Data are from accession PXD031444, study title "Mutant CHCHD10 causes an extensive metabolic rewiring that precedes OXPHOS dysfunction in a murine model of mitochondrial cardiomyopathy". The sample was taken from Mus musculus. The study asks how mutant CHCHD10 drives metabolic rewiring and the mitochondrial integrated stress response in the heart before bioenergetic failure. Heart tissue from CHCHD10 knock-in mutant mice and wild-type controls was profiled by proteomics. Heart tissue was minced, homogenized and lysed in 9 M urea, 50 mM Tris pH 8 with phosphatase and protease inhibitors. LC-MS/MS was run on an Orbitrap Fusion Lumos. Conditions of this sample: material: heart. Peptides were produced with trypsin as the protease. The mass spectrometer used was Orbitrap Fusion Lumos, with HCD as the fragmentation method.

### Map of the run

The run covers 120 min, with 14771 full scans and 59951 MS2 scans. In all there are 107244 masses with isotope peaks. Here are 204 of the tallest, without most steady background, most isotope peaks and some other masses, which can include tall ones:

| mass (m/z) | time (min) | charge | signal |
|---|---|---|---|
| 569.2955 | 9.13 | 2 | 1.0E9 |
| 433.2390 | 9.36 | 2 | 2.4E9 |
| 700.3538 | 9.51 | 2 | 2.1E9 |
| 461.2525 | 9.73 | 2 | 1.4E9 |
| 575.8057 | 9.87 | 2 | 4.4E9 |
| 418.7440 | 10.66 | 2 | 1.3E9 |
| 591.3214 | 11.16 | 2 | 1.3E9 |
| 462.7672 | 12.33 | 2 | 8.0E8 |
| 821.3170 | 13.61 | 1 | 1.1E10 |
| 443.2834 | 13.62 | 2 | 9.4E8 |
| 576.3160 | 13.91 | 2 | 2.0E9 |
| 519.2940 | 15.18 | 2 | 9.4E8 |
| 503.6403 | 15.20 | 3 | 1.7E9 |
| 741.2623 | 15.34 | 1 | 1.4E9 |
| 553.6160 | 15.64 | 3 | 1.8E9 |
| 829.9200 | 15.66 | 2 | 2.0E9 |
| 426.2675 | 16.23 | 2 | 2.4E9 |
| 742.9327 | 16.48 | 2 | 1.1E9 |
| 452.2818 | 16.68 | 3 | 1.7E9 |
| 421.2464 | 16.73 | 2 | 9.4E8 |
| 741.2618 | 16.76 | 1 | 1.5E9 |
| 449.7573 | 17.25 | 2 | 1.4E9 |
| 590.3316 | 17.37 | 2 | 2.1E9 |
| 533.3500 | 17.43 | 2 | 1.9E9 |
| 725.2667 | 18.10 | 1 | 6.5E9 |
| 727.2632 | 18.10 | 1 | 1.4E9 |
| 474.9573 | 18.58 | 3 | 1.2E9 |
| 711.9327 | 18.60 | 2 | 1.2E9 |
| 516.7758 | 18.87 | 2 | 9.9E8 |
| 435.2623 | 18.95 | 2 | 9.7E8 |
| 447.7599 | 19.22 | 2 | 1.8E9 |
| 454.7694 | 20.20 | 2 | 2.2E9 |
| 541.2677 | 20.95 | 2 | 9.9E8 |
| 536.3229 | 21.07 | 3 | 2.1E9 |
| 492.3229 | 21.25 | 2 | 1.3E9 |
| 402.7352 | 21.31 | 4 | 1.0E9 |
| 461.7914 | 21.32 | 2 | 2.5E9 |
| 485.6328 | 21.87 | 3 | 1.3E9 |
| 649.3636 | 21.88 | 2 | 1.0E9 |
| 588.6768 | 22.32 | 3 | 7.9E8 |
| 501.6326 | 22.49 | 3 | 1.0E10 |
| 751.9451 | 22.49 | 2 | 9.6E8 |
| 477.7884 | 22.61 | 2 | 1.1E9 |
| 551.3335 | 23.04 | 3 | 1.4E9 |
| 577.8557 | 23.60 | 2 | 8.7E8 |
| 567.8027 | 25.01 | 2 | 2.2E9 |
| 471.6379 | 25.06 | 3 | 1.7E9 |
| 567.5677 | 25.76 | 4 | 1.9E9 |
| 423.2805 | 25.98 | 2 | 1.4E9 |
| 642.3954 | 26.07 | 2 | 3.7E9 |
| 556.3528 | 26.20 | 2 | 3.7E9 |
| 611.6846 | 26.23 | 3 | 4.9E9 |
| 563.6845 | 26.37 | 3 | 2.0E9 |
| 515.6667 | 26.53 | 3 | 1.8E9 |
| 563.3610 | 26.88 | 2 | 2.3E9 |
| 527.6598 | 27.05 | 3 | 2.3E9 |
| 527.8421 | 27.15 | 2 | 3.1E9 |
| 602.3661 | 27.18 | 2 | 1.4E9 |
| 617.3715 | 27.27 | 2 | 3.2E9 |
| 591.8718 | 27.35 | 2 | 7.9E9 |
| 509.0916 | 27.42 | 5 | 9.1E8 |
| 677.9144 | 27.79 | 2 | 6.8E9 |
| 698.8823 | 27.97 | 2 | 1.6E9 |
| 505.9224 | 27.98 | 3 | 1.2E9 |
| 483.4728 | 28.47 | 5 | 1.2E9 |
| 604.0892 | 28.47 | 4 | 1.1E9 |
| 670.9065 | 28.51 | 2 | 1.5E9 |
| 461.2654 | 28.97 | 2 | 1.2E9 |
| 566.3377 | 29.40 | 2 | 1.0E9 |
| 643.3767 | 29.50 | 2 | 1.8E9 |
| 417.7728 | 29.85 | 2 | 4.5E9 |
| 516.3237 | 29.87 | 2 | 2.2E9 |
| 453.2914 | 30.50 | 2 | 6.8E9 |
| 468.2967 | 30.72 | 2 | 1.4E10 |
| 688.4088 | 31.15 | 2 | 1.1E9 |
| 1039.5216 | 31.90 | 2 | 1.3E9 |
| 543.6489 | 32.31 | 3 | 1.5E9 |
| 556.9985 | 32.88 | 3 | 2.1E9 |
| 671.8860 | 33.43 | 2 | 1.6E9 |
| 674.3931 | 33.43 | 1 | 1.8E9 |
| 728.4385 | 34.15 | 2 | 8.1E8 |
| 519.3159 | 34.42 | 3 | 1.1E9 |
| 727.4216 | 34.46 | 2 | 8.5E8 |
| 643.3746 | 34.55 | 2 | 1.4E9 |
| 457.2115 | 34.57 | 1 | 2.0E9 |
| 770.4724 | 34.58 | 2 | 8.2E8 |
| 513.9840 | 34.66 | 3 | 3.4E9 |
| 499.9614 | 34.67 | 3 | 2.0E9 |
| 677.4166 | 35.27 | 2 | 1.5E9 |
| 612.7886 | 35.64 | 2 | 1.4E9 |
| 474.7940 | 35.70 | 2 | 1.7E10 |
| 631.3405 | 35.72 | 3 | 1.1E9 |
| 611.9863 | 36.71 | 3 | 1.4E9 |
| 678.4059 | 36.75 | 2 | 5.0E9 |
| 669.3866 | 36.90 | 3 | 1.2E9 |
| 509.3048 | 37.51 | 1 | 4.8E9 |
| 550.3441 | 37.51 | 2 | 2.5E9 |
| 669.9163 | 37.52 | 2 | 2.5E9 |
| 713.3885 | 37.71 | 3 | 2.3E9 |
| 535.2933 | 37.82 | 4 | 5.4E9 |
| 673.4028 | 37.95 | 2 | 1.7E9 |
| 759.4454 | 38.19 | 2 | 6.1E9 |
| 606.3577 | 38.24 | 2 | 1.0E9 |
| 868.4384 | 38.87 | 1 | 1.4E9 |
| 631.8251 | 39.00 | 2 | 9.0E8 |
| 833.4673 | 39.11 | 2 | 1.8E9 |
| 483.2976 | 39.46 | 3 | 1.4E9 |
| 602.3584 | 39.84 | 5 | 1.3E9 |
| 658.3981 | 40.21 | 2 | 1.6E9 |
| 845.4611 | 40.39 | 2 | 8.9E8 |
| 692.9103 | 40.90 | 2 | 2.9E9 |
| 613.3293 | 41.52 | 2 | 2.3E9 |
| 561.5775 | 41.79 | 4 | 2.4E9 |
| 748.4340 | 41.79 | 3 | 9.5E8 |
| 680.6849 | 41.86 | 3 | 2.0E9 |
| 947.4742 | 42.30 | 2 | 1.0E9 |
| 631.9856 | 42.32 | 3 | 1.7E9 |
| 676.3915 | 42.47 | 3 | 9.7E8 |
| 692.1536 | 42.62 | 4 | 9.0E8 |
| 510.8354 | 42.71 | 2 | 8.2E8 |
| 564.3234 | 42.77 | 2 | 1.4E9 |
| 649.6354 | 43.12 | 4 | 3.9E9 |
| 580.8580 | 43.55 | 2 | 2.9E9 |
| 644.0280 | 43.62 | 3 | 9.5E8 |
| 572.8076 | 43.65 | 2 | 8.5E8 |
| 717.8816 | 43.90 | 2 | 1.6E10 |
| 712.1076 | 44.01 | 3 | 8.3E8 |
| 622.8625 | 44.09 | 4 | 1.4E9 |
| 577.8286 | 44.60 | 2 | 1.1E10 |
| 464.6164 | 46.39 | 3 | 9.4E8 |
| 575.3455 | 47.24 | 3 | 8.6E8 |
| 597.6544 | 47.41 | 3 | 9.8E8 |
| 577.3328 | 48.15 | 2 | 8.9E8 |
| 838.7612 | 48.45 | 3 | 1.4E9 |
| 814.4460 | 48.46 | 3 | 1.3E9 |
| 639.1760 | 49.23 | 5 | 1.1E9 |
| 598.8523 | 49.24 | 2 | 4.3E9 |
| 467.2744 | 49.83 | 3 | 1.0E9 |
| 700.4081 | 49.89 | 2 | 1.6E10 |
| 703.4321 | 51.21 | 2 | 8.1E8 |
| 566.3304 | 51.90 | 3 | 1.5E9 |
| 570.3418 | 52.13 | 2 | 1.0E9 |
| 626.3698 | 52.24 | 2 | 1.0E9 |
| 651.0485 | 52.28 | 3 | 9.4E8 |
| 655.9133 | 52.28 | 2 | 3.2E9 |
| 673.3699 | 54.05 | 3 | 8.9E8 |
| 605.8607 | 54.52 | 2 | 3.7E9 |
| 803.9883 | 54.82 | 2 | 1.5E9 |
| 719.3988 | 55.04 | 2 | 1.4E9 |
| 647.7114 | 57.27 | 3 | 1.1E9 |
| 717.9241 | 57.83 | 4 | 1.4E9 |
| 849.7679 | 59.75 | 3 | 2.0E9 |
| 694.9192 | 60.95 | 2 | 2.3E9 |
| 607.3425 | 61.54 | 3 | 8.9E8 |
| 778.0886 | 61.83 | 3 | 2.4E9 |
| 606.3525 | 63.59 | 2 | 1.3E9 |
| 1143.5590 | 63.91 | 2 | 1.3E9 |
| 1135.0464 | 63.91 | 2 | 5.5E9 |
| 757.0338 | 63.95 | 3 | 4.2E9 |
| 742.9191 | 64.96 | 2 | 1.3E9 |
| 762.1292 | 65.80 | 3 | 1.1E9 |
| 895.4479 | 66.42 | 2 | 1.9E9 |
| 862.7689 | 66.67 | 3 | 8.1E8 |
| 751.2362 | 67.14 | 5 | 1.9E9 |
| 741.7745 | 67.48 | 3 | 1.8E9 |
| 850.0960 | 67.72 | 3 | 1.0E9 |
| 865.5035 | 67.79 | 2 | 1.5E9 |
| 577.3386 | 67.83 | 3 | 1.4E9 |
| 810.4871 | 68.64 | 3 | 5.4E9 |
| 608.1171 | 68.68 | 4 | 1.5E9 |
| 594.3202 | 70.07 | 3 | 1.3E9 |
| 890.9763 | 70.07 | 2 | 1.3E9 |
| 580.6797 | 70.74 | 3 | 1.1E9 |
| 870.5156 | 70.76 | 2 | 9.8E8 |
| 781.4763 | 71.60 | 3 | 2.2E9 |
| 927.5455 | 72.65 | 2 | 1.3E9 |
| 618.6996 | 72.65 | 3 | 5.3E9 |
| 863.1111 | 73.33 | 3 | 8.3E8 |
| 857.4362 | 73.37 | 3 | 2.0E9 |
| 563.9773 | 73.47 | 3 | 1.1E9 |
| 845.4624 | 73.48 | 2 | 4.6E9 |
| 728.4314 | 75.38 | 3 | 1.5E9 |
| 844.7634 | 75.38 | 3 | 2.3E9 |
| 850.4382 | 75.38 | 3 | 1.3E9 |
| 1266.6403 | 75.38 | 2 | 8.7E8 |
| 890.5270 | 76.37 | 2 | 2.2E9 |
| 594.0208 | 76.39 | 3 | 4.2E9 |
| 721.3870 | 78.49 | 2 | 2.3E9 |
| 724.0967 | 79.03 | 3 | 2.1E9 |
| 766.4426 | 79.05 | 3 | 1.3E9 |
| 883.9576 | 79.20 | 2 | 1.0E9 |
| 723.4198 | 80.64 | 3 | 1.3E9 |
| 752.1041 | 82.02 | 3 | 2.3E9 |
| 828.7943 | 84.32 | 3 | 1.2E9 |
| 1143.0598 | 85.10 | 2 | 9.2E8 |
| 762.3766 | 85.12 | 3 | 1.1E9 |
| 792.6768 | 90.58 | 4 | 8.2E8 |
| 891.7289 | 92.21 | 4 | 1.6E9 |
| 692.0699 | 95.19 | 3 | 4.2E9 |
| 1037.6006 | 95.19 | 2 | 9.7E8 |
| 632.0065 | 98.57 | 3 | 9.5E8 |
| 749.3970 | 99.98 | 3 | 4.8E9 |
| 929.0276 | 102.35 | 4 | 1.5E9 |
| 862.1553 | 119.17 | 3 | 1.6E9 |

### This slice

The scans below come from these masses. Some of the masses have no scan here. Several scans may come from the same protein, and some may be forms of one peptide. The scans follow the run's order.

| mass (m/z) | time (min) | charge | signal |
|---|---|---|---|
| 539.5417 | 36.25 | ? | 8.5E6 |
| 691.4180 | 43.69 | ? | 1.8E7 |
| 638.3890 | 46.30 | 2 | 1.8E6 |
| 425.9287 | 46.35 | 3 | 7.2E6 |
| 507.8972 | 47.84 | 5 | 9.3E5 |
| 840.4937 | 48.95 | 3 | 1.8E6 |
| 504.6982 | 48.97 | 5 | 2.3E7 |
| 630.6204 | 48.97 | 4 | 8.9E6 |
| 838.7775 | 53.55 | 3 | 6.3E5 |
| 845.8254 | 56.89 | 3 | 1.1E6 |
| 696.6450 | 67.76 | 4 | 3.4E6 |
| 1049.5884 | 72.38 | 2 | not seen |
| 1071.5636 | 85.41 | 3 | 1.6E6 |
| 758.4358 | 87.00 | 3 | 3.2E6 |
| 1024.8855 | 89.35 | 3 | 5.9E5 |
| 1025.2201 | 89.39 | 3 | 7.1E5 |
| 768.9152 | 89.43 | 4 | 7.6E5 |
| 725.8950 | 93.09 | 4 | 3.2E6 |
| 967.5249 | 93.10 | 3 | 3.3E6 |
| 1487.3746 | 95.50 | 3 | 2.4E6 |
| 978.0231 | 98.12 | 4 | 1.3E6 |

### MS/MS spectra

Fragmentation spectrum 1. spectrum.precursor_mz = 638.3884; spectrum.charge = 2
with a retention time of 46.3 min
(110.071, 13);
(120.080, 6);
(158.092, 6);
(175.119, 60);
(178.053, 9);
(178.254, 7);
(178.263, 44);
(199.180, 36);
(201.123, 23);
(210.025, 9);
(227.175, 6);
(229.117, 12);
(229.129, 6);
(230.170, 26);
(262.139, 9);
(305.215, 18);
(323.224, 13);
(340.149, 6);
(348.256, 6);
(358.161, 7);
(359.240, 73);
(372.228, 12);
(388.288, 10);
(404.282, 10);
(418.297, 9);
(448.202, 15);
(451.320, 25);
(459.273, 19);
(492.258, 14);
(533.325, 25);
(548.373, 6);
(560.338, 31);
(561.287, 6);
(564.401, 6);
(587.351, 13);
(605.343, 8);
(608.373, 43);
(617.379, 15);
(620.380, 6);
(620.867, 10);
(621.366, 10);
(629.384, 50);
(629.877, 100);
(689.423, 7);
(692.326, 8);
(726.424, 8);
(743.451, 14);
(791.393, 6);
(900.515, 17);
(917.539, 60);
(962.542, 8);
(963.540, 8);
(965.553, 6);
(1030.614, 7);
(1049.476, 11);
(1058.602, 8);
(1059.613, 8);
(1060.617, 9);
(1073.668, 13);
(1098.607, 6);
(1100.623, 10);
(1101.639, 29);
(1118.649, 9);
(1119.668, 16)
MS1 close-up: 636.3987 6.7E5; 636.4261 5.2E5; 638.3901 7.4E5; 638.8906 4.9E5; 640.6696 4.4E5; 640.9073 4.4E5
First choice: [TMTpro]-LDRLDLAR
Certainty: confident, 98%
Next best: none
Protein: Coatomer subunit epsilon (Cope, O89079)
Marked peaks: 175.119 = y1, 359.240 = y3, 587.351 = y5, 743.451 = y6, 372.228 = y6²⁺, 418.297 = b1, 533.325 = b2, 689.423 = b3, 917.539 = b5, 459.273 = b5²⁺, 1030.614 = b6, 158.092 = y1-NH3, 229.129 = y2-NH3, 726.424 = y6-NH3, 900.515 = b5-NH3, 629.384 = precursor-H2O²⁺, 629.877 = precursor-NH3²⁺, 201.123 = internal LD-CO, 229.117 = internal LD, 305.215 = intact tag

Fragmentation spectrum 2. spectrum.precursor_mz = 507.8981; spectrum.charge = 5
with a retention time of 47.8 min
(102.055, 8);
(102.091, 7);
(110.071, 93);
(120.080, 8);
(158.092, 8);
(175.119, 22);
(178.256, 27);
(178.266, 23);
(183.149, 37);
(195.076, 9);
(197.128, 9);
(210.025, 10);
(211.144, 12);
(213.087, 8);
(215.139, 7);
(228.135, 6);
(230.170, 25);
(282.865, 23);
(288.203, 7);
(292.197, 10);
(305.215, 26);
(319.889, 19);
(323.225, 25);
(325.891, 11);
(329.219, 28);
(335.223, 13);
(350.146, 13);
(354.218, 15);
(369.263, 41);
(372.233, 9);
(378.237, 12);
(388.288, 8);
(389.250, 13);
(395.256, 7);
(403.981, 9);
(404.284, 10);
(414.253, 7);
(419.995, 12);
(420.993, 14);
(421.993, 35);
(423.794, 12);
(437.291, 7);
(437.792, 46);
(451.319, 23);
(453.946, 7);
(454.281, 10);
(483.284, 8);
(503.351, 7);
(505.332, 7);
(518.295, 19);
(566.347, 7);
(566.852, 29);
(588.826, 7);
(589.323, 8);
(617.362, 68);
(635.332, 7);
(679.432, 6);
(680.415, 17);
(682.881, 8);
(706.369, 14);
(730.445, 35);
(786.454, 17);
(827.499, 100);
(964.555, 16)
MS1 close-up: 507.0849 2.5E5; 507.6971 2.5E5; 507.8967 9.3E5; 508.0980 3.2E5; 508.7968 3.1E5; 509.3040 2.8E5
First choice: none found

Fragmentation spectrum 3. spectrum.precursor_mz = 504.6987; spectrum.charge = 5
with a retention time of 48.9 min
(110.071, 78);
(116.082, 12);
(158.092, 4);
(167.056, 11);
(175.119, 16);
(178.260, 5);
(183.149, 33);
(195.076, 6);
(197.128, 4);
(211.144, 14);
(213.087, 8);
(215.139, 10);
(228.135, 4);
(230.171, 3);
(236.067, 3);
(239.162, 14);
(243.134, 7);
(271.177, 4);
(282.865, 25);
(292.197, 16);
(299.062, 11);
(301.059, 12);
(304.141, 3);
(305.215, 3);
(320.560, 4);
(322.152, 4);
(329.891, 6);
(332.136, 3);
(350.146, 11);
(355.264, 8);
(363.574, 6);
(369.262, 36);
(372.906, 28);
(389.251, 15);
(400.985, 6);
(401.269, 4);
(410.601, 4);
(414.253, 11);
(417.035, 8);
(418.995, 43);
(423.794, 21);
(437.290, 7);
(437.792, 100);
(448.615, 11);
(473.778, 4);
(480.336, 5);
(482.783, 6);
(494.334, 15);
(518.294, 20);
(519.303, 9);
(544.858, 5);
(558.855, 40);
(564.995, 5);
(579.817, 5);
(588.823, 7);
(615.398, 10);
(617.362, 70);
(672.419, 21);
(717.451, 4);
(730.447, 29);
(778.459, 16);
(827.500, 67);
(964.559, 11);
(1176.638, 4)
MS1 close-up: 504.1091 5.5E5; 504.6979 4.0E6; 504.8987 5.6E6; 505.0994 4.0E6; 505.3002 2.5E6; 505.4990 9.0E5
First choice: [TMTpro]-K[TMTpro]HLEINPDHPIVETLR
Certainty: confident, 99%
Next best: none
Protein: Heat shock protein HSP 90-beta (Hsp90ab1, P11499)
Marked peaks: 175.119 = y1, 389.251 = y3, 518.294 = y4, 617.362 = y5, 730.447 = y6, 827.500 = y7, 414.253 = y7²⁺, 964.559 = y8, 482.783 = y8²⁺, 1176.638 = y10, 588.823 = y10²⁺, 369.262 = b1²⁺, 437.792 = b2²⁺, 292.197 = b2³⁺, 494.334 = b3²⁺, 329.891 = b3³⁺, 558.855 = b4²⁺, 372.906 = b4³⁺, 615.398 = b5²⁺, 410.601 = b5³⁺, 672.419 = b6²⁺, 448.615 = b6³⁺, 778.459 = b8²⁺, 519.303 = b8³⁺, 564.995 = b9³⁺, 158.092 = y1-NH3, 271.177 = y2-NH3, 473.778 = y8-H2O²⁺, 579.817 = y10-H2O²⁺, 183.149 = internal PI-CO, 197.128 = internal TL-H2O, 211.144 = internal PI, 213.087 = internal PD, 215.139 = internal TL, 228.135 = internal IN, 243.134 = internal LE, 350.146 = internal PDH, 110.071 = imm H, 305.215 = intact tag

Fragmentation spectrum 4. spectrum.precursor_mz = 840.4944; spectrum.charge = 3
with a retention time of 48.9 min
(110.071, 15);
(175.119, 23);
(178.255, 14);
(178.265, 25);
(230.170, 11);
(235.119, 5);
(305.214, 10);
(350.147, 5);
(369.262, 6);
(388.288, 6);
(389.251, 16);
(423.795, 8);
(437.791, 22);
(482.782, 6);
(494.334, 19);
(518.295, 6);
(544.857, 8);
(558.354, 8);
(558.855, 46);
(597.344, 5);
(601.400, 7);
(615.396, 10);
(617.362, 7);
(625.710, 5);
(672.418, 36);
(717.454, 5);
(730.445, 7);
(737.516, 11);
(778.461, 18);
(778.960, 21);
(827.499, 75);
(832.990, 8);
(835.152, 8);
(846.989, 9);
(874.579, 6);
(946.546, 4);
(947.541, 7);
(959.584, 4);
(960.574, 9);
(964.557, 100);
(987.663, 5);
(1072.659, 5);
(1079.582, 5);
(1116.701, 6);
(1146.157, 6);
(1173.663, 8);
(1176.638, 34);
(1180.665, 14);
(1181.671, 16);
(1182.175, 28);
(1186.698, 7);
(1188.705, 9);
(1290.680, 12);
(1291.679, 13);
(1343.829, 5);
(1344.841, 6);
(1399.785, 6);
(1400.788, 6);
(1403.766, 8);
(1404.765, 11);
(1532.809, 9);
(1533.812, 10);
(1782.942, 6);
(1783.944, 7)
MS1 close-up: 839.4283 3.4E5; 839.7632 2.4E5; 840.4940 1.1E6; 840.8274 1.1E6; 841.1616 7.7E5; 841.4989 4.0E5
The same neutral mass as scan 3, in a different charge state and at about the same time. The peaks in common include that scan's y3, y4, y5, y6, y7, y8, y8²⁺ and y10.
First choice: [TMTpro]-K[TMTpro]HLEINPDHPIVETLR
Certainty: confident, 99%
Next best: none
Protein: Heat shock protein HSP 90-beta (Hsp90ab1, P11499)
Marked peaks: 175.119 = y1, 389.251 = y3, 518.295 = y4, 617.362 = y5, 730.445 = y6, 827.499 = y7, 964.557 = y8, 482.782 = y8²⁺, 1079.582 = y9, 1176.638 = y10, 1290.680 = y11, 1403.766 = y12, 1532.809 = y13, 1782.942 = y15, 737.516 = b1, 369.262 = b1²⁺, 874.579 = b2, 437.791 = b2²⁺, 987.663 = b3, 494.334 = b3²⁺, 1116.701 = b4, 558.855 = b4²⁺, 615.396 = b5²⁺, 1343.829 = b6, 672.418 = b6²⁺, 778.461 = b8²⁺, 846.989 = b9²⁺, 946.546 = y8-H2O, 235.119 = internal HP, 350.147 = internal PDH, 110.071 = imm H, 305.214 = intact tag, 778.960 = b8²⁺ isotope, 1291.679 = y11 isotope, 1344.841 = b6 isotope, 1404.765 = y12 isotope, 1533.812 = y13 isotope, 1783.944 = y15 isotope

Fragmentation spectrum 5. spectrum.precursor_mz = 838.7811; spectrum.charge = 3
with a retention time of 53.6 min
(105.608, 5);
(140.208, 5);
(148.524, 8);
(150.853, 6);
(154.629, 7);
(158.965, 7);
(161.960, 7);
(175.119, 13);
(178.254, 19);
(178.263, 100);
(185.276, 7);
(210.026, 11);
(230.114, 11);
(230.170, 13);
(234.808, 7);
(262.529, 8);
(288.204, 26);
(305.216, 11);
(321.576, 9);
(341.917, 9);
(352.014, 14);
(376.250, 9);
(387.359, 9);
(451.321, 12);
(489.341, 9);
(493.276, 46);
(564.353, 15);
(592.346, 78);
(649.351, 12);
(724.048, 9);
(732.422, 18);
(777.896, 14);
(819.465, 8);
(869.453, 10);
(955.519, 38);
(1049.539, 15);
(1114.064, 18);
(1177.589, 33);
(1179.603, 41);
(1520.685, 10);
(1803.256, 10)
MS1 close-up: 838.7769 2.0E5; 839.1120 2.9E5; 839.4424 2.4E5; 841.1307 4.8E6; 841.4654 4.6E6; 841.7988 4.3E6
First choice: [TMTpro]-ALENVEQEGREPLAQEELR
Certainty: confident, 99%
Next best: none
Protein: FYVE, RhoGEF and PH domain-containing protein 5 (Fgd5, Q80UZ0)
Marked peaks: 175.119 = y1, 288.204 = y2, 955.519 = y8, 649.351 = y11²⁺, 777.896 = y13²⁺, 376.250 = b1, 489.341 = b2, 732.422 = b4, 1049.539 = b16²⁺, 1114.064 = b17²⁺, 305.216 = intact tag

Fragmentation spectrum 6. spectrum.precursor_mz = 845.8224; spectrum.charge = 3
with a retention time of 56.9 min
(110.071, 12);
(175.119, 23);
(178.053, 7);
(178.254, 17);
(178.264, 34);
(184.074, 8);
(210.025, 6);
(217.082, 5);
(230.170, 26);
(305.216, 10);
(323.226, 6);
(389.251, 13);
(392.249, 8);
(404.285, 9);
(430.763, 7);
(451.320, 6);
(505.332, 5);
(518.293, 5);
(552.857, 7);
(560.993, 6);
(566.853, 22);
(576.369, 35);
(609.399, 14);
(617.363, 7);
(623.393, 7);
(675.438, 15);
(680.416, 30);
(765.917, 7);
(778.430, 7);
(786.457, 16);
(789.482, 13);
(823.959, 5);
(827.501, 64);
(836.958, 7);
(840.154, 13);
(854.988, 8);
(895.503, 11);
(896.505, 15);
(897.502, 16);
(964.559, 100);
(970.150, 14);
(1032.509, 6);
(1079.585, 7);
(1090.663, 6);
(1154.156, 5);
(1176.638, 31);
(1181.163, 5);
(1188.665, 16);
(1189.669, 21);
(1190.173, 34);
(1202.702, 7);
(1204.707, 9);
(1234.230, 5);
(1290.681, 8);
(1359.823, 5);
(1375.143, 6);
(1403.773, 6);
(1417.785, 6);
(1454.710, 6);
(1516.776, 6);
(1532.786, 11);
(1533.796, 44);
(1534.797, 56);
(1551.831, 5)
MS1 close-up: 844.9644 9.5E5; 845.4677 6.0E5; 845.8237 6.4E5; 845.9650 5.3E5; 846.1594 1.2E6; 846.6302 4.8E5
Compared with scan 4, this peptide measures about 15.98 Da heavier. Shared peaks include that scan's y4, y5, y7, y8, y9, y10, y11 and y12. Shifted by that mass, divided by the ion's charge: scan 4's b4²⁺ to 566.853, b5²⁺ to 623.393, b6 to 1359.823, b6²⁺ to 680.416, b8²⁺ to 786.457.
First choice: [TMTpro]-K[TMTpro]H[Oxidation]LEINPDHPIVETLR
Certainty: likely, 70%
Next best: anything else - unlikely, 30%
Protein: Heat shock protein HSP 90-beta (Hsp90ab1, P11499), if the peptide is right
Marked peaks: 175.119 = y1, 389.251 = y3, 518.293 = y4, 617.363 = y5, 827.501 = y7, 964.559 = y8, 1079.585 = y9, 1176.638 = y10, 1290.681 = y11, 1403.773 = y12, 566.853 = b4²⁺, 623.393 = b5²⁺, 1359.823 = b6, 680.416 = b6²⁺, 786.457 = b8²⁺, 854.988 = b9²⁺, 840.154 = precursor-NH3³⁺, 110.071 = imm H, 305.216 = intact tag

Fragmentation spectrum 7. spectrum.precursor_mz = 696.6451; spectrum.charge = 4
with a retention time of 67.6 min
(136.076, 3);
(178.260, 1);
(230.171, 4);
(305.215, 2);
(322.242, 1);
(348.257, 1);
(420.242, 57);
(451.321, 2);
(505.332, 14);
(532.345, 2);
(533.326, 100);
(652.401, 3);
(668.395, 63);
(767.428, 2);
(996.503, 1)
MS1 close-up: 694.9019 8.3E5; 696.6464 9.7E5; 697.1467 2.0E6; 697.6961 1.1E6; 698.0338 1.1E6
First choice: [TMTpro]-ADK[TMTpro]RDPEFVFYDQLK[TMTpro]
Certainty: possible, 60%
Next best: anything else - possible, 40%
Protein: BOS complex subunit NCLN (Ncln, Q8VCM8), if the peptide is right
Marked peaks: 451.321 = y1, 348.257 = a1, 136.076 = imm Y, 305.215 = intact tag

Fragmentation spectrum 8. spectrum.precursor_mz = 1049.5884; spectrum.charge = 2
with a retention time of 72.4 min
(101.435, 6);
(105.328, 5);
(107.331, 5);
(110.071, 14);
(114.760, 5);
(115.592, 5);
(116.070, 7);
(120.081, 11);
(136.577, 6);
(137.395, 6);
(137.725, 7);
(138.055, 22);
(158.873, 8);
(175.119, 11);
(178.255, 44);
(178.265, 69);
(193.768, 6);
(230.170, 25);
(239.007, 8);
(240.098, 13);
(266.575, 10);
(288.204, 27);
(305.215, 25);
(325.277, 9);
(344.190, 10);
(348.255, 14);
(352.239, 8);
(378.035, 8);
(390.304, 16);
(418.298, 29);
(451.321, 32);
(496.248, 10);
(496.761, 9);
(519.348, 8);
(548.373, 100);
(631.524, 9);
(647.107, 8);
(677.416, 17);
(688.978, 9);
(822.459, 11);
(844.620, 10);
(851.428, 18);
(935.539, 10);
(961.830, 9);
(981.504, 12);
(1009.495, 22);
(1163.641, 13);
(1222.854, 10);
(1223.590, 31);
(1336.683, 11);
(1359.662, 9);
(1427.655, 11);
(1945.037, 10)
First choice: [TMTpro]-ITGC[Carbamidomethyl]DSAVDLTLPK[TMTpro]
Certainty: confident, 99%
Next best: none
Protein: Sec1 family domain-containing protein 2 (Scfd2, Q8BTY8)
Marked peaks: 451.321 = y1, 548.373 = y2, 418.298 = b1, 519.348 = b2, 851.428 = b5, 1009.495 = b7, 1223.590 = b9, 1336.683 = b10, 390.304 = a1, 981.504 = a7, 305.215 = intact tag

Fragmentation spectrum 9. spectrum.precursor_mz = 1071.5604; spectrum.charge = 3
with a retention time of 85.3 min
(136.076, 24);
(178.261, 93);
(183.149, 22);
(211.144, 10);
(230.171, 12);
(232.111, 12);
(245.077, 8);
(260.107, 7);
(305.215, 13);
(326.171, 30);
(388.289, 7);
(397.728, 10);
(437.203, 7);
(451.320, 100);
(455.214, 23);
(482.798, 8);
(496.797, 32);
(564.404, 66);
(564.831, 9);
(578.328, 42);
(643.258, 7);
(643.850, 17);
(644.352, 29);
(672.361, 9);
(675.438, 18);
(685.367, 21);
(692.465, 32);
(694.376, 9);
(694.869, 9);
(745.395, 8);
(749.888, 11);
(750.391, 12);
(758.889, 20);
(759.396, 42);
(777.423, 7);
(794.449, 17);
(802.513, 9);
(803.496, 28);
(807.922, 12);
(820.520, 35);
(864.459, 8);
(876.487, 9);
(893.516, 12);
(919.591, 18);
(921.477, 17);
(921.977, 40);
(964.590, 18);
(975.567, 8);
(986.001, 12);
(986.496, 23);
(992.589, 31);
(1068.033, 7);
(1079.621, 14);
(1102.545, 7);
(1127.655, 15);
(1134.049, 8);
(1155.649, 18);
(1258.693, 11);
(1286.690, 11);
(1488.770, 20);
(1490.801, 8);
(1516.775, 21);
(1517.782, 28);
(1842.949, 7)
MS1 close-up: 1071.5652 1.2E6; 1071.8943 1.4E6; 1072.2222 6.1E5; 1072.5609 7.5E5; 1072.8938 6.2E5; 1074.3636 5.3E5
First choice: [TMTpro]-RGFEVVYMTEPIDEYC[Carbamidomethyl]VQQLK[TMTpro]
Certainty: confident, 99%
Next best: none
Protein: Heat shock protein HSP 90-beta (Hsp90ab1, P11499)
Marked peaks: 451.320 = y1, 564.404 = y2, 692.465 = y3, 820.520 = y4, 919.591 = y5, 1079.621 = y6, 794.449 = b4, 397.728 = b4²⁺, 893.516 = b5, 992.589 = b6, 496.797 = b6²⁺, 1155.649 = b7, 578.328 = b7²⁺, 1286.690 = b8, 643.850 = b8²⁺, 694.376 = b9²⁺, 1516.775 = b10, 758.889 = b10²⁺, 921.477 = b13²⁺, 986.001 = b14²⁺, 675.438 = y3-NH3, 802.513 = y4-H2O, 803.496 = y4-NH3, 777.423 = b4-NH3, 876.487 = b5-NH3, 975.567 = b6-NH3, 685.367 = b9-H2O²⁺, 749.888 = b10-H2O²⁺, 964.590 = a6, 1127.655 = a7, 1258.693 = a8, 183.149 = internal PI-CO, 211.144 = internal PI, 232.111 = internal C[Carbamidomethyl]V-CO, 245.077 = internal DE, 260.107 = internal C[Carbamidomethyl]V, 326.171 = internal PID, 455.214 = internal EPID, 136.076 = imm Y, 305.215 = intact tag, 750.391 = b10-H2O²⁺ isotope, 986.496 = b14²⁺ isotope, 1517.782 = b10 isotope

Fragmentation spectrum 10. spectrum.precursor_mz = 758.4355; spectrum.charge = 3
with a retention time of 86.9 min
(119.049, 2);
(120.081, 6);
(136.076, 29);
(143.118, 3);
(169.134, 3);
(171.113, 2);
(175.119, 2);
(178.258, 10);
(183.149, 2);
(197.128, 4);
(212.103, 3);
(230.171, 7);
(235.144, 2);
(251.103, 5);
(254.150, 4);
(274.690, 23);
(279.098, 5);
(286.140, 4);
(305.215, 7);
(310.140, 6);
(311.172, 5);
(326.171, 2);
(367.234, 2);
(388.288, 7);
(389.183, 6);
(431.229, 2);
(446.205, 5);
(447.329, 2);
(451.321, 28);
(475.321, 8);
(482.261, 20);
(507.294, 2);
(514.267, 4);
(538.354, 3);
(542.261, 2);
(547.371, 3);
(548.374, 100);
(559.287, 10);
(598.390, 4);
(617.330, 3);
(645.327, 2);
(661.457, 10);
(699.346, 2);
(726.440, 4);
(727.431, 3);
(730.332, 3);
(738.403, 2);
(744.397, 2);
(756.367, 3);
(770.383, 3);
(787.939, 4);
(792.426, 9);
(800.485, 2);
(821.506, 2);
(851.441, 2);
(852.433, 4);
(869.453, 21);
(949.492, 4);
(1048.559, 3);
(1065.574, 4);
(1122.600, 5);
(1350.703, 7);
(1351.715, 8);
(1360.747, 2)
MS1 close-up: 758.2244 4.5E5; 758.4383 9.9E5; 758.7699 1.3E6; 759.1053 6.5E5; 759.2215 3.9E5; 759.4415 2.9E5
First choice: IGPYQPNVPVGIDYVIPK[TMTpro]
Certainty: confident, 99%
Next best: none
Protein: Matrin-3 (Matr3, Q8K310)
Marked peaks: 451.321 = y1, 548.374 = y2, 274.690 = y2²⁺, 661.457 = y3, 171.113 = b2, 431.229 = b4, 559.287 = b5, 770.383 = b7, 869.453 = b8, 1065.574 = b10, 1122.600 = b11, 1350.703 = b13, 542.261 = b5-NH3, 851.441 = b8-H2O, 852.433 = b8-NH3, 143.118 = a2, 169.134 = internal VP-CO, 197.128 = internal VP, 212.103 = internal PN, 251.103 = internal DY-CO, 254.150 = internal PVG, 279.098 = internal DY, 286.140 = internal GID, 311.172 = internal PNV, 367.234 = internal PVGI, 389.183 = internal PYQ, 446.205 = internal GPYQ, 482.261 = internal PVGID, 507.294 = internal PNVPV, 645.327 = internal PVGIDY, 699.346 = internal PYQPNV, 136.076 = imm Y, 305.215 = intact tag, 1351.715 = b13 isotope

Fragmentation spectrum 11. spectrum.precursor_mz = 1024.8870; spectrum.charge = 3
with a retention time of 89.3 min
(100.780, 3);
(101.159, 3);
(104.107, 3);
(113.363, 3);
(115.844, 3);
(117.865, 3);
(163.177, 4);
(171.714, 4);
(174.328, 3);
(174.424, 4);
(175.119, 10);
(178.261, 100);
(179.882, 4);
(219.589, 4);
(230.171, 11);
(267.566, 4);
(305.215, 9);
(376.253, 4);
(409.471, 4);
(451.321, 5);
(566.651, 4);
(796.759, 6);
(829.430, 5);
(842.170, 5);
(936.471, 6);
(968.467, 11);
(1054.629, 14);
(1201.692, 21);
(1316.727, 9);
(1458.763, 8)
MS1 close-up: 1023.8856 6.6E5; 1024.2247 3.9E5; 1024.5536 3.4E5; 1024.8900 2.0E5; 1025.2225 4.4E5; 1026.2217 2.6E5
First choice: [TMTpro]-AGYAGEDC[Carbamidomethyl]PK[TMTpro]VDFPTAIGVVLER
Certainty: probable, 90%
Next best: none
Protein: Actin-like protein 6A (Actl6a, Q9Z2N8)
Marked peaks: 175.119 = y1, 1054.629 = y10, 1201.692 = y11, 1316.727 = y12, 376.253 = b1, 968.467 = b7, 829.430 = b10²⁺, 936.471 = b12²⁺, 305.215 = intact tag

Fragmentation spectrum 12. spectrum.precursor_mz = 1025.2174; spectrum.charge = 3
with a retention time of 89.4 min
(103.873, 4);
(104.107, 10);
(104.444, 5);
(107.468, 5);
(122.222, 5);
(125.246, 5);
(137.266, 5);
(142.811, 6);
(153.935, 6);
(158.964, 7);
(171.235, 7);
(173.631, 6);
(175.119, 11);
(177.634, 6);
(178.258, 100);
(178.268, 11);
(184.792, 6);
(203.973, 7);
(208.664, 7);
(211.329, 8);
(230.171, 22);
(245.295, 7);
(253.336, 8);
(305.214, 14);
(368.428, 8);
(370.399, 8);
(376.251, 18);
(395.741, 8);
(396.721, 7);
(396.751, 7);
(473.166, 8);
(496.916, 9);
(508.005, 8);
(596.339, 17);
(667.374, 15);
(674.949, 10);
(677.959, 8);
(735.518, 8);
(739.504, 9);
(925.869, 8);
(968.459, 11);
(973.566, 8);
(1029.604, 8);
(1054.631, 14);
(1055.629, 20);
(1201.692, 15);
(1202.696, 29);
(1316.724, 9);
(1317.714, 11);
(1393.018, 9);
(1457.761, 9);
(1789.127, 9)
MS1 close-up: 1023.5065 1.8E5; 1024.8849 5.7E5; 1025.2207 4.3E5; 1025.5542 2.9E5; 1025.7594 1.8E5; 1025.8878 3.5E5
First choice: [TMTpro]-AGYAGEDC[Carbamidomethyl]PK[TMTpro]VDFPTAIGVVLER as its M+1 isotope
Certainty: probable, 90%
Next best: none
Protein: Actin-like protein 6A (Actl6a, Q9Z2N8)
Marked peaks: 175.119 = y1, 1054.631 = y10, 1201.692 = y11, 1316.724 = y12, 376.251 = b1, 596.339 = b3, 667.374 = b4, 968.459 = b7, 305.214 = intact tag, 1055.629 = y10 isotope, 1202.696 = y11 isotope

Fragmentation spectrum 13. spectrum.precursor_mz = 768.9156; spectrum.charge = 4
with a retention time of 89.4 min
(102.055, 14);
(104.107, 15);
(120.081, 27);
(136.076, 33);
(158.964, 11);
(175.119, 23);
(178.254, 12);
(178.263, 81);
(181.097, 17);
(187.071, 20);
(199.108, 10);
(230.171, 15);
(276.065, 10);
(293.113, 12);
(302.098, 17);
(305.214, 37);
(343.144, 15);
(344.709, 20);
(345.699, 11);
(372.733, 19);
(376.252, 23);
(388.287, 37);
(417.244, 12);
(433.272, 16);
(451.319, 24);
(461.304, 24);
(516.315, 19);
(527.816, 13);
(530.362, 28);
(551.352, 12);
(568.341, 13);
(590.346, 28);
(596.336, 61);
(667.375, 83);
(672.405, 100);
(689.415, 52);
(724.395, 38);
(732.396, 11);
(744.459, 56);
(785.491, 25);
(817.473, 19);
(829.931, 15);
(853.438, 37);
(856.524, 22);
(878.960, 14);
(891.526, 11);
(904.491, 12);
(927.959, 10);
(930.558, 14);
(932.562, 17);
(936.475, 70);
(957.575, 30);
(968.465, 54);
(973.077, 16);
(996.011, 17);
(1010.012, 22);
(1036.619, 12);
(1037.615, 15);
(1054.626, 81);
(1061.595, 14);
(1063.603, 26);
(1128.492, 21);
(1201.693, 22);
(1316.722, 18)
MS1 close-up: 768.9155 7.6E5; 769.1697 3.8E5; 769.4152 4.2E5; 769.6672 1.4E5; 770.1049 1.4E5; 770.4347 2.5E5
The same neutral mass as scan 11, at another charge and at about the same time. Shared peaks include that scan's b1, b7, b12²⁺, y1, y10, y11 and y12.
First choice: [TMTpro]-AGYAGEDC[Carbamidomethyl]PK[TMTpro]VDFPTAIGVVLER
Certainty: confident, 99%
Next best: none
Protein: Actin-like protein 6A (Actl6a, Q9Z2N8)
Marked peaks: 175.119 = y1, 417.244 = y3, 516.315 = y4, 672.405 = y6, 785.491 = y7, 856.524 = y8, 957.575 = y9, 1054.626 = y10, 527.816 = y10²⁺, 1201.693 = y11, 1316.722 = y12, 973.077 = y15²⁺, 376.252 = b1, 433.272 = b2, 596.336 = b3, 667.375 = b4, 724.395 = b5, 853.438 = b6, 968.465 = b7, 1128.492 = b8, 878.960 = b11²⁺, 936.475 = b12²⁺, 1010.012 = b13²⁺, 1036.619 = y10-H2O, 927.959 = b12-NH3²⁺, 568.341 = a3, 181.097 = internal PT-H2O, 187.071 = internal GE, 199.108 = internal PT, 276.065 = internal DC[Carbamidomethyl], 302.098 = internal GED, 530.362 = internal PK[TMTpro], 744.459 = internal PK[TMTpro]VD, 891.526 = internal PK[TMTpro]VDF, 102.055 = imm E, 120.081 = imm F, 136.076 = imm Y, 305.214 = intact tag, 1037.615 = y10-H2O isotope

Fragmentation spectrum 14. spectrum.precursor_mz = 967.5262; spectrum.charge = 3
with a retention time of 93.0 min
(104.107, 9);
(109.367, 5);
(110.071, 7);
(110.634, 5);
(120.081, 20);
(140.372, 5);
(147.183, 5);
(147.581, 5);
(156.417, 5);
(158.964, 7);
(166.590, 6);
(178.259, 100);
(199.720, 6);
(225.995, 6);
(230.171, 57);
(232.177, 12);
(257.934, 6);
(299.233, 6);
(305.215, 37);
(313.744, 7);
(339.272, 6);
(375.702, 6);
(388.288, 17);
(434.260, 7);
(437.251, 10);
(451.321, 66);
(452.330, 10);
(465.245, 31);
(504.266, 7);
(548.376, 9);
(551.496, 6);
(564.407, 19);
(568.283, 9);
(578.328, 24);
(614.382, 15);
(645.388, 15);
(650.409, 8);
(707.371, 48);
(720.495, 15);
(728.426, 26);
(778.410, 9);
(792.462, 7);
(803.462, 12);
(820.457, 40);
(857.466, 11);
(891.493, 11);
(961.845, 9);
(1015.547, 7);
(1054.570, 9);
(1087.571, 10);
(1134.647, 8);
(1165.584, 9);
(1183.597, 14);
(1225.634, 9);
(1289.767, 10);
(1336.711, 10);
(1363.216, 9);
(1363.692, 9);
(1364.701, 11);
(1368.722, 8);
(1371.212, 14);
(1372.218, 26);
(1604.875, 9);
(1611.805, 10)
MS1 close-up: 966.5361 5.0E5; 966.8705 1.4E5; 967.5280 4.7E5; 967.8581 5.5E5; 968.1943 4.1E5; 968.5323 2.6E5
First choice: [TMTpro]-C[Carbamidomethyl]LELFSELAEDK[TMTpro]ENYK[TMTpro]
Certainty: confident, 99%
Next best: none
Protein: Heat shock protein HSP 90-beta (Hsp90ab1, P11499)
Marked peaks: 451.321 = y1, 614.382 = y2, 728.426 = y3, 857.466 = y4, 1289.767 = y5, 645.388 = y5²⁺, 1604.875 = y8, 465.245 = b1, 578.328 = b2, 707.371 = b3, 820.457 = b4, 1183.597 = b7, 1225.634 = b15²⁺, 1165.584 = b7-H2O, 437.251 = a1, 792.462 = a4, 961.845 = precursor-NH3³⁺, 120.081 = imm F, 305.215 = intact tag

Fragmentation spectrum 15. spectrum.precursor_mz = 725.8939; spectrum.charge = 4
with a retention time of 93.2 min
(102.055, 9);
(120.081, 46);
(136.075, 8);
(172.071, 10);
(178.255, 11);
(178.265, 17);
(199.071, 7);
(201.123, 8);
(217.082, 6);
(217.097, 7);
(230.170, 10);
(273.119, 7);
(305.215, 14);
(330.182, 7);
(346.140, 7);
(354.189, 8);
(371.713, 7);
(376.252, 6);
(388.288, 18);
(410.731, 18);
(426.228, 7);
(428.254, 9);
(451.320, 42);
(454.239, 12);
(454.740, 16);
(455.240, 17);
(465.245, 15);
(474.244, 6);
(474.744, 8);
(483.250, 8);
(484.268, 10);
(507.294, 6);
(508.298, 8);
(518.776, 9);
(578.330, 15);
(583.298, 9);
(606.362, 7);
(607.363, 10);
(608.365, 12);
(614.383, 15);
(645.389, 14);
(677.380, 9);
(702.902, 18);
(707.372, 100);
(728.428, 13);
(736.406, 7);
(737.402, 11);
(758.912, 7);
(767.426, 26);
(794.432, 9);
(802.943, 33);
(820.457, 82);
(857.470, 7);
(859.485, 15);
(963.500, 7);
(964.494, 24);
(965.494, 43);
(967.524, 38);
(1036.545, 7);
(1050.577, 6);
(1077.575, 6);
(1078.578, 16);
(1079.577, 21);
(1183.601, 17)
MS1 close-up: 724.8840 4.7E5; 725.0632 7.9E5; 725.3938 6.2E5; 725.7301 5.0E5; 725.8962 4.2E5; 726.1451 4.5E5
Same neutral mass as scan 14, in a different charge state and at about the same time. Recurring here: scan 14's b3, b4, b7, y1, y2, y3, y4 and y5²⁺.
First choice: [TMTpro]-C[Carbamidomethyl]LELFSELAEDK[TMTpro]ENYK[TMTpro]
Certainty: confident, 99%
Next best: none
Protein: Heat shock protein HSP 90-beta (Hsp90ab1, P11499)
Marked peaks: 451.320 = y1, 614.383 = y2, 728.428 = y3, 857.470 = y4, 645.389 = y5²⁺, 702.902 = y6²⁺, 767.426 = y7²⁺, 802.943 = y8²⁺, 859.485 = y9²⁺, 465.245 = b1, 578.330 = b2, 707.372 = b3, 820.457 = b4, 967.524 = b5, 1183.601 = b7, 758.912 = y7-NH3²⁺, 794.432 = y8-NH3²⁺, 1036.545 = b6-H2O, 199.071 = internal SE-H2O, 217.082 = internal SE, 677.380 = internal EDK[TMTpro], 102.055 = imm E, 120.081 = imm F, 136.075 = imm Y, 305.215 = intact tag

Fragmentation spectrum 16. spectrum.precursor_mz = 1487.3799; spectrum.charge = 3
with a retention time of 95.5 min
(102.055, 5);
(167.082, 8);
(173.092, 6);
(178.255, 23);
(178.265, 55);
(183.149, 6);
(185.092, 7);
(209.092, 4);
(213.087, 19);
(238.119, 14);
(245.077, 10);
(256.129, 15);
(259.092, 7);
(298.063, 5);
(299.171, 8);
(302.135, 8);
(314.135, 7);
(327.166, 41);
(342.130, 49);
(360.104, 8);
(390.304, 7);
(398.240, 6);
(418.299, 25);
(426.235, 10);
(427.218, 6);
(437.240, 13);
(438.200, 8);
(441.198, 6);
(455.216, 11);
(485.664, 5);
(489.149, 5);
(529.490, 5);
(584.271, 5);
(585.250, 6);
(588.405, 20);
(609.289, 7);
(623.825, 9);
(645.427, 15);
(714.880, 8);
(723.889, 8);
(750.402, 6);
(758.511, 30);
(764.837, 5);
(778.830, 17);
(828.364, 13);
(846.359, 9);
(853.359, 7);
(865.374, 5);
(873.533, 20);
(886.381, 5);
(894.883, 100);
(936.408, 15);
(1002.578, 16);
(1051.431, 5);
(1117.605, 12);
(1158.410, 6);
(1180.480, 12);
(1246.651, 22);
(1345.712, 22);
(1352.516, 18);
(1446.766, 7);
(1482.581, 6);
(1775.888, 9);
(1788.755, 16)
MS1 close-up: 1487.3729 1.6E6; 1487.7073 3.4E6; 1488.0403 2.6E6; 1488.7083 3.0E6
First choice: [TMTpro]-LGLGIDEDEVTAEEPSAAVP[Oxidation]DEIPPLEGDEDASRMEEVD as its M+1 isotope
Certainty: possible, 45%
Next best: [TMTpro]-LGLGIDEDEVTAEEP[Oxidation]SAAVPDEIPPLEGDEDASRMEEVD as its M+1 isotope - possible, 45%
Protein: Heat shock protein HSP 90-beta (Hsp90ab1, P11499)
Marked peaks (first sequence): 865.374 = y7, 936.408 = y8, 1051.431 = y9, 1180.480 = y10, 1352.516 = y12, 846.359 = y15²⁺, 1788.755 = y16, 894.883 = y16²⁺, 418.299 = b1, 588.405 = b3, 645.427 = b4, 758.511 = b5, 873.533 = b6, 1002.578 = b7, 1117.605 = b8, 1246.651 = b9, 1345.712 = b10, 1446.766 = b11, 1775.888 = b14, 390.304 = a1, 167.082 = internal PS-H2O, 173.092 = internal TA, 185.092 = internal PS, 238.119 = internal PSA-H2O, 245.077 = internal DE, 256.129 = internal PSA, 259.092 = internal EE, 302.135 = internal TAE, 314.135 = internal EPS, 327.166 = internal PSAA, 360.104 = internal DED, 426.235 = internal PSAAV, 437.240 = internal EIPP, 455.216 = internal DEIP, 489.149 = internal DEDE, 609.289 = internal PPLEGD, 102.055 = imm E

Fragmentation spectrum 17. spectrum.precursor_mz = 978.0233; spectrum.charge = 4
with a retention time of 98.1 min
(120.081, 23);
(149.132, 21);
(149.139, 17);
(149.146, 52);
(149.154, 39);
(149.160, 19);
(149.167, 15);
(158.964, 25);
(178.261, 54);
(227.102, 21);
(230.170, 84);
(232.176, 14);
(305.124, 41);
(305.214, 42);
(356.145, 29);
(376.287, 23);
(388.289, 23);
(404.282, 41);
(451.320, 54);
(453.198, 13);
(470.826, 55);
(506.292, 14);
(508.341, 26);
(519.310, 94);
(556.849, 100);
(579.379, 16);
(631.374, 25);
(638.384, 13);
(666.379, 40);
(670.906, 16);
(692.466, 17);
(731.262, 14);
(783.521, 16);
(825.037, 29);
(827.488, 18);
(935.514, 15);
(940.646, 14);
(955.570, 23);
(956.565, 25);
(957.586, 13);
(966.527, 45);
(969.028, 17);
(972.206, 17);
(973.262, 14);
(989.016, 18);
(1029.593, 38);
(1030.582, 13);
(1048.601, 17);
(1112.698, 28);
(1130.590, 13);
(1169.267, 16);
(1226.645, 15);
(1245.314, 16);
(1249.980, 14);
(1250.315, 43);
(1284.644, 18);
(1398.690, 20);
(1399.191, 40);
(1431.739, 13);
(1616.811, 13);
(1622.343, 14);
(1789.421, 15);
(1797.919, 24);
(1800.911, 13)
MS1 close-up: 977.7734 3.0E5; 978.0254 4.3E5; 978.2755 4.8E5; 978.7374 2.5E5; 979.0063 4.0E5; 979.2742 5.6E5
First choice: [TMTpro]-VDFPTAIGVVLERDDGSTMMEIDGDK[TMTpro]GK[TMTpro] as its M+1 isotope
Certainty: probable, 90%
Next best: none
Protein: Actin-like protein 6A (Actl6a, Q9Z2N8)
Marked peaks: 451.320 = y1, 508.341 = y2, 940.646 = y3, 470.826 = y3²⁺, 1112.698 = y5, 556.849 = y5²⁺, 670.906 = y7²⁺, 989.016 = y13²⁺, 1130.590 = y26³⁺, 404.282 = b1, 519.310 = b2, 666.379 = b3, 935.514 = b6, 1048.601 = b7, 966.527 = b15²⁺, 1284.644 = b21²⁺, 1398.690 = b23²⁺, 1030.582 = b7-H2O, 376.287 = a1, 638.384 = a3, 973.262 = precursor-H2O⁴⁺, 120.081 = imm F, 305.214 = intact tag, 1399.191 = b23²⁺ isotope

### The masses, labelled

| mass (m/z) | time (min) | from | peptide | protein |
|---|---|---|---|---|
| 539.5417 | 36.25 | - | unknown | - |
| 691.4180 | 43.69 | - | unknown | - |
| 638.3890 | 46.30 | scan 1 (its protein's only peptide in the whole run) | [TMTpro]-LDRLDLAR | Cope (rests on one peptide) |
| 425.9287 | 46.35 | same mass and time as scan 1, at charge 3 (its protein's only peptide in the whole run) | [TMTpro]-LDRLDLAR | Cope (rests on one peptide) |
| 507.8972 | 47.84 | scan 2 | unknown | - |
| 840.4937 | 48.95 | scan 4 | [TMTpro]-K[TMTpro]HLEINPDHPIVETLR | Hsp90ab1 |
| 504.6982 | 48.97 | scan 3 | [TMTpro]-K[TMTpro]HLEINPDHPIVETLR | Hsp90ab1 |
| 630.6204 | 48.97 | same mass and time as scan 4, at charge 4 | [TMTpro]-K[TMTpro]HLEINPDHPIVETLR | Hsp90ab1 |
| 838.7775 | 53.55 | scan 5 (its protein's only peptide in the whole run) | [TMTpro]-ALENVEQEGREPLAQEELR | Fgd5 (rests on one peptide) |
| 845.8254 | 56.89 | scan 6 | [TMTpro]-K[TMTpro]H[Oxidation]LEINPDHPIVETLR (uncertain) | Hsp90ab1, if the peptide is right |
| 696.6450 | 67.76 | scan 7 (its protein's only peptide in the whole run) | [TMTpro]-ADK[TMTpro]RDPEFVFYDQLK[TMTpro] (uncertain) | Ncln, if the peptide is right (rests on one peptide) |
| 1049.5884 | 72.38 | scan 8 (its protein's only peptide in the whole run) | [TMTpro]-ITGC[Carbamidomethyl]DSAVDLTLPK[TMTpro] | Scfd2 (rests on one peptide) |
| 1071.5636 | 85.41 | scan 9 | [TMTpro]-RGFEVVYMTEPIDEYC[Carbamidomethyl]VQQLK[TMTpro] | Hsp90ab1 |
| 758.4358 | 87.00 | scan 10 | IGPYQPNVPVGIDYVIPK[TMTpro] | Matr3 |
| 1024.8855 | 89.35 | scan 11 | [TMTpro]-AGYAGEDC[Carbamidomethyl]PK[TMTpro]VDFPTAIGVVLER | Actl6a |
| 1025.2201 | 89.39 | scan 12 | [TMTpro]-AGYAGEDC[Carbamidomethyl]PK[TMTpro]VDFPTAIGVVLER as its M+1 isotope | Actl6a |
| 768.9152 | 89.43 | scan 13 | [TMTpro]-AGYAGEDC[Carbamidomethyl]PK[TMTpro]VDFPTAIGVVLER | Actl6a |
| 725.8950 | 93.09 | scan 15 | [TMTpro]-C[Carbamidomethyl]LELFSELAEDK[TMTpro]ENYK[TMTpro] | Hsp90ab1 |
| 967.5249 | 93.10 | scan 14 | [TMTpro]-C[Carbamidomethyl]LELFSELAEDK[TMTpro]ENYK[TMTpro] | Hsp90ab1 |
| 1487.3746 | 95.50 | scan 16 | [TMTpro]-LGLGIDEDEVTAEEPSAAVP[Oxidation]DEIPPLEGDEDASRMEEVD as its M+1 isotope (site uncertain) | Hsp90ab1 |
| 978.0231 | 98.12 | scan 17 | [TMTpro]-VDFPTAIGVVLERDDGSTMMEIDGDK[TMTpro]GK[TMTpro] as its M+1 isotope | Actl6a |

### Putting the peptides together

- Scans 3, 4, 9, 14, 15 and 16: 4 peptides of Heat shock protein HSP 90-beta (Hsp90ab1, P11499). These scans cover residues 412-427, 506-526, 624-639 and 686-724 of its 724 residues. Scan 6 may belong here too.
- Scans 11, 12, 13 and 17: 2 peptides of Actin-like protein 6A (Actl6a, Q9Z2N8). These scans cover residues 25-62 of its 429 residues.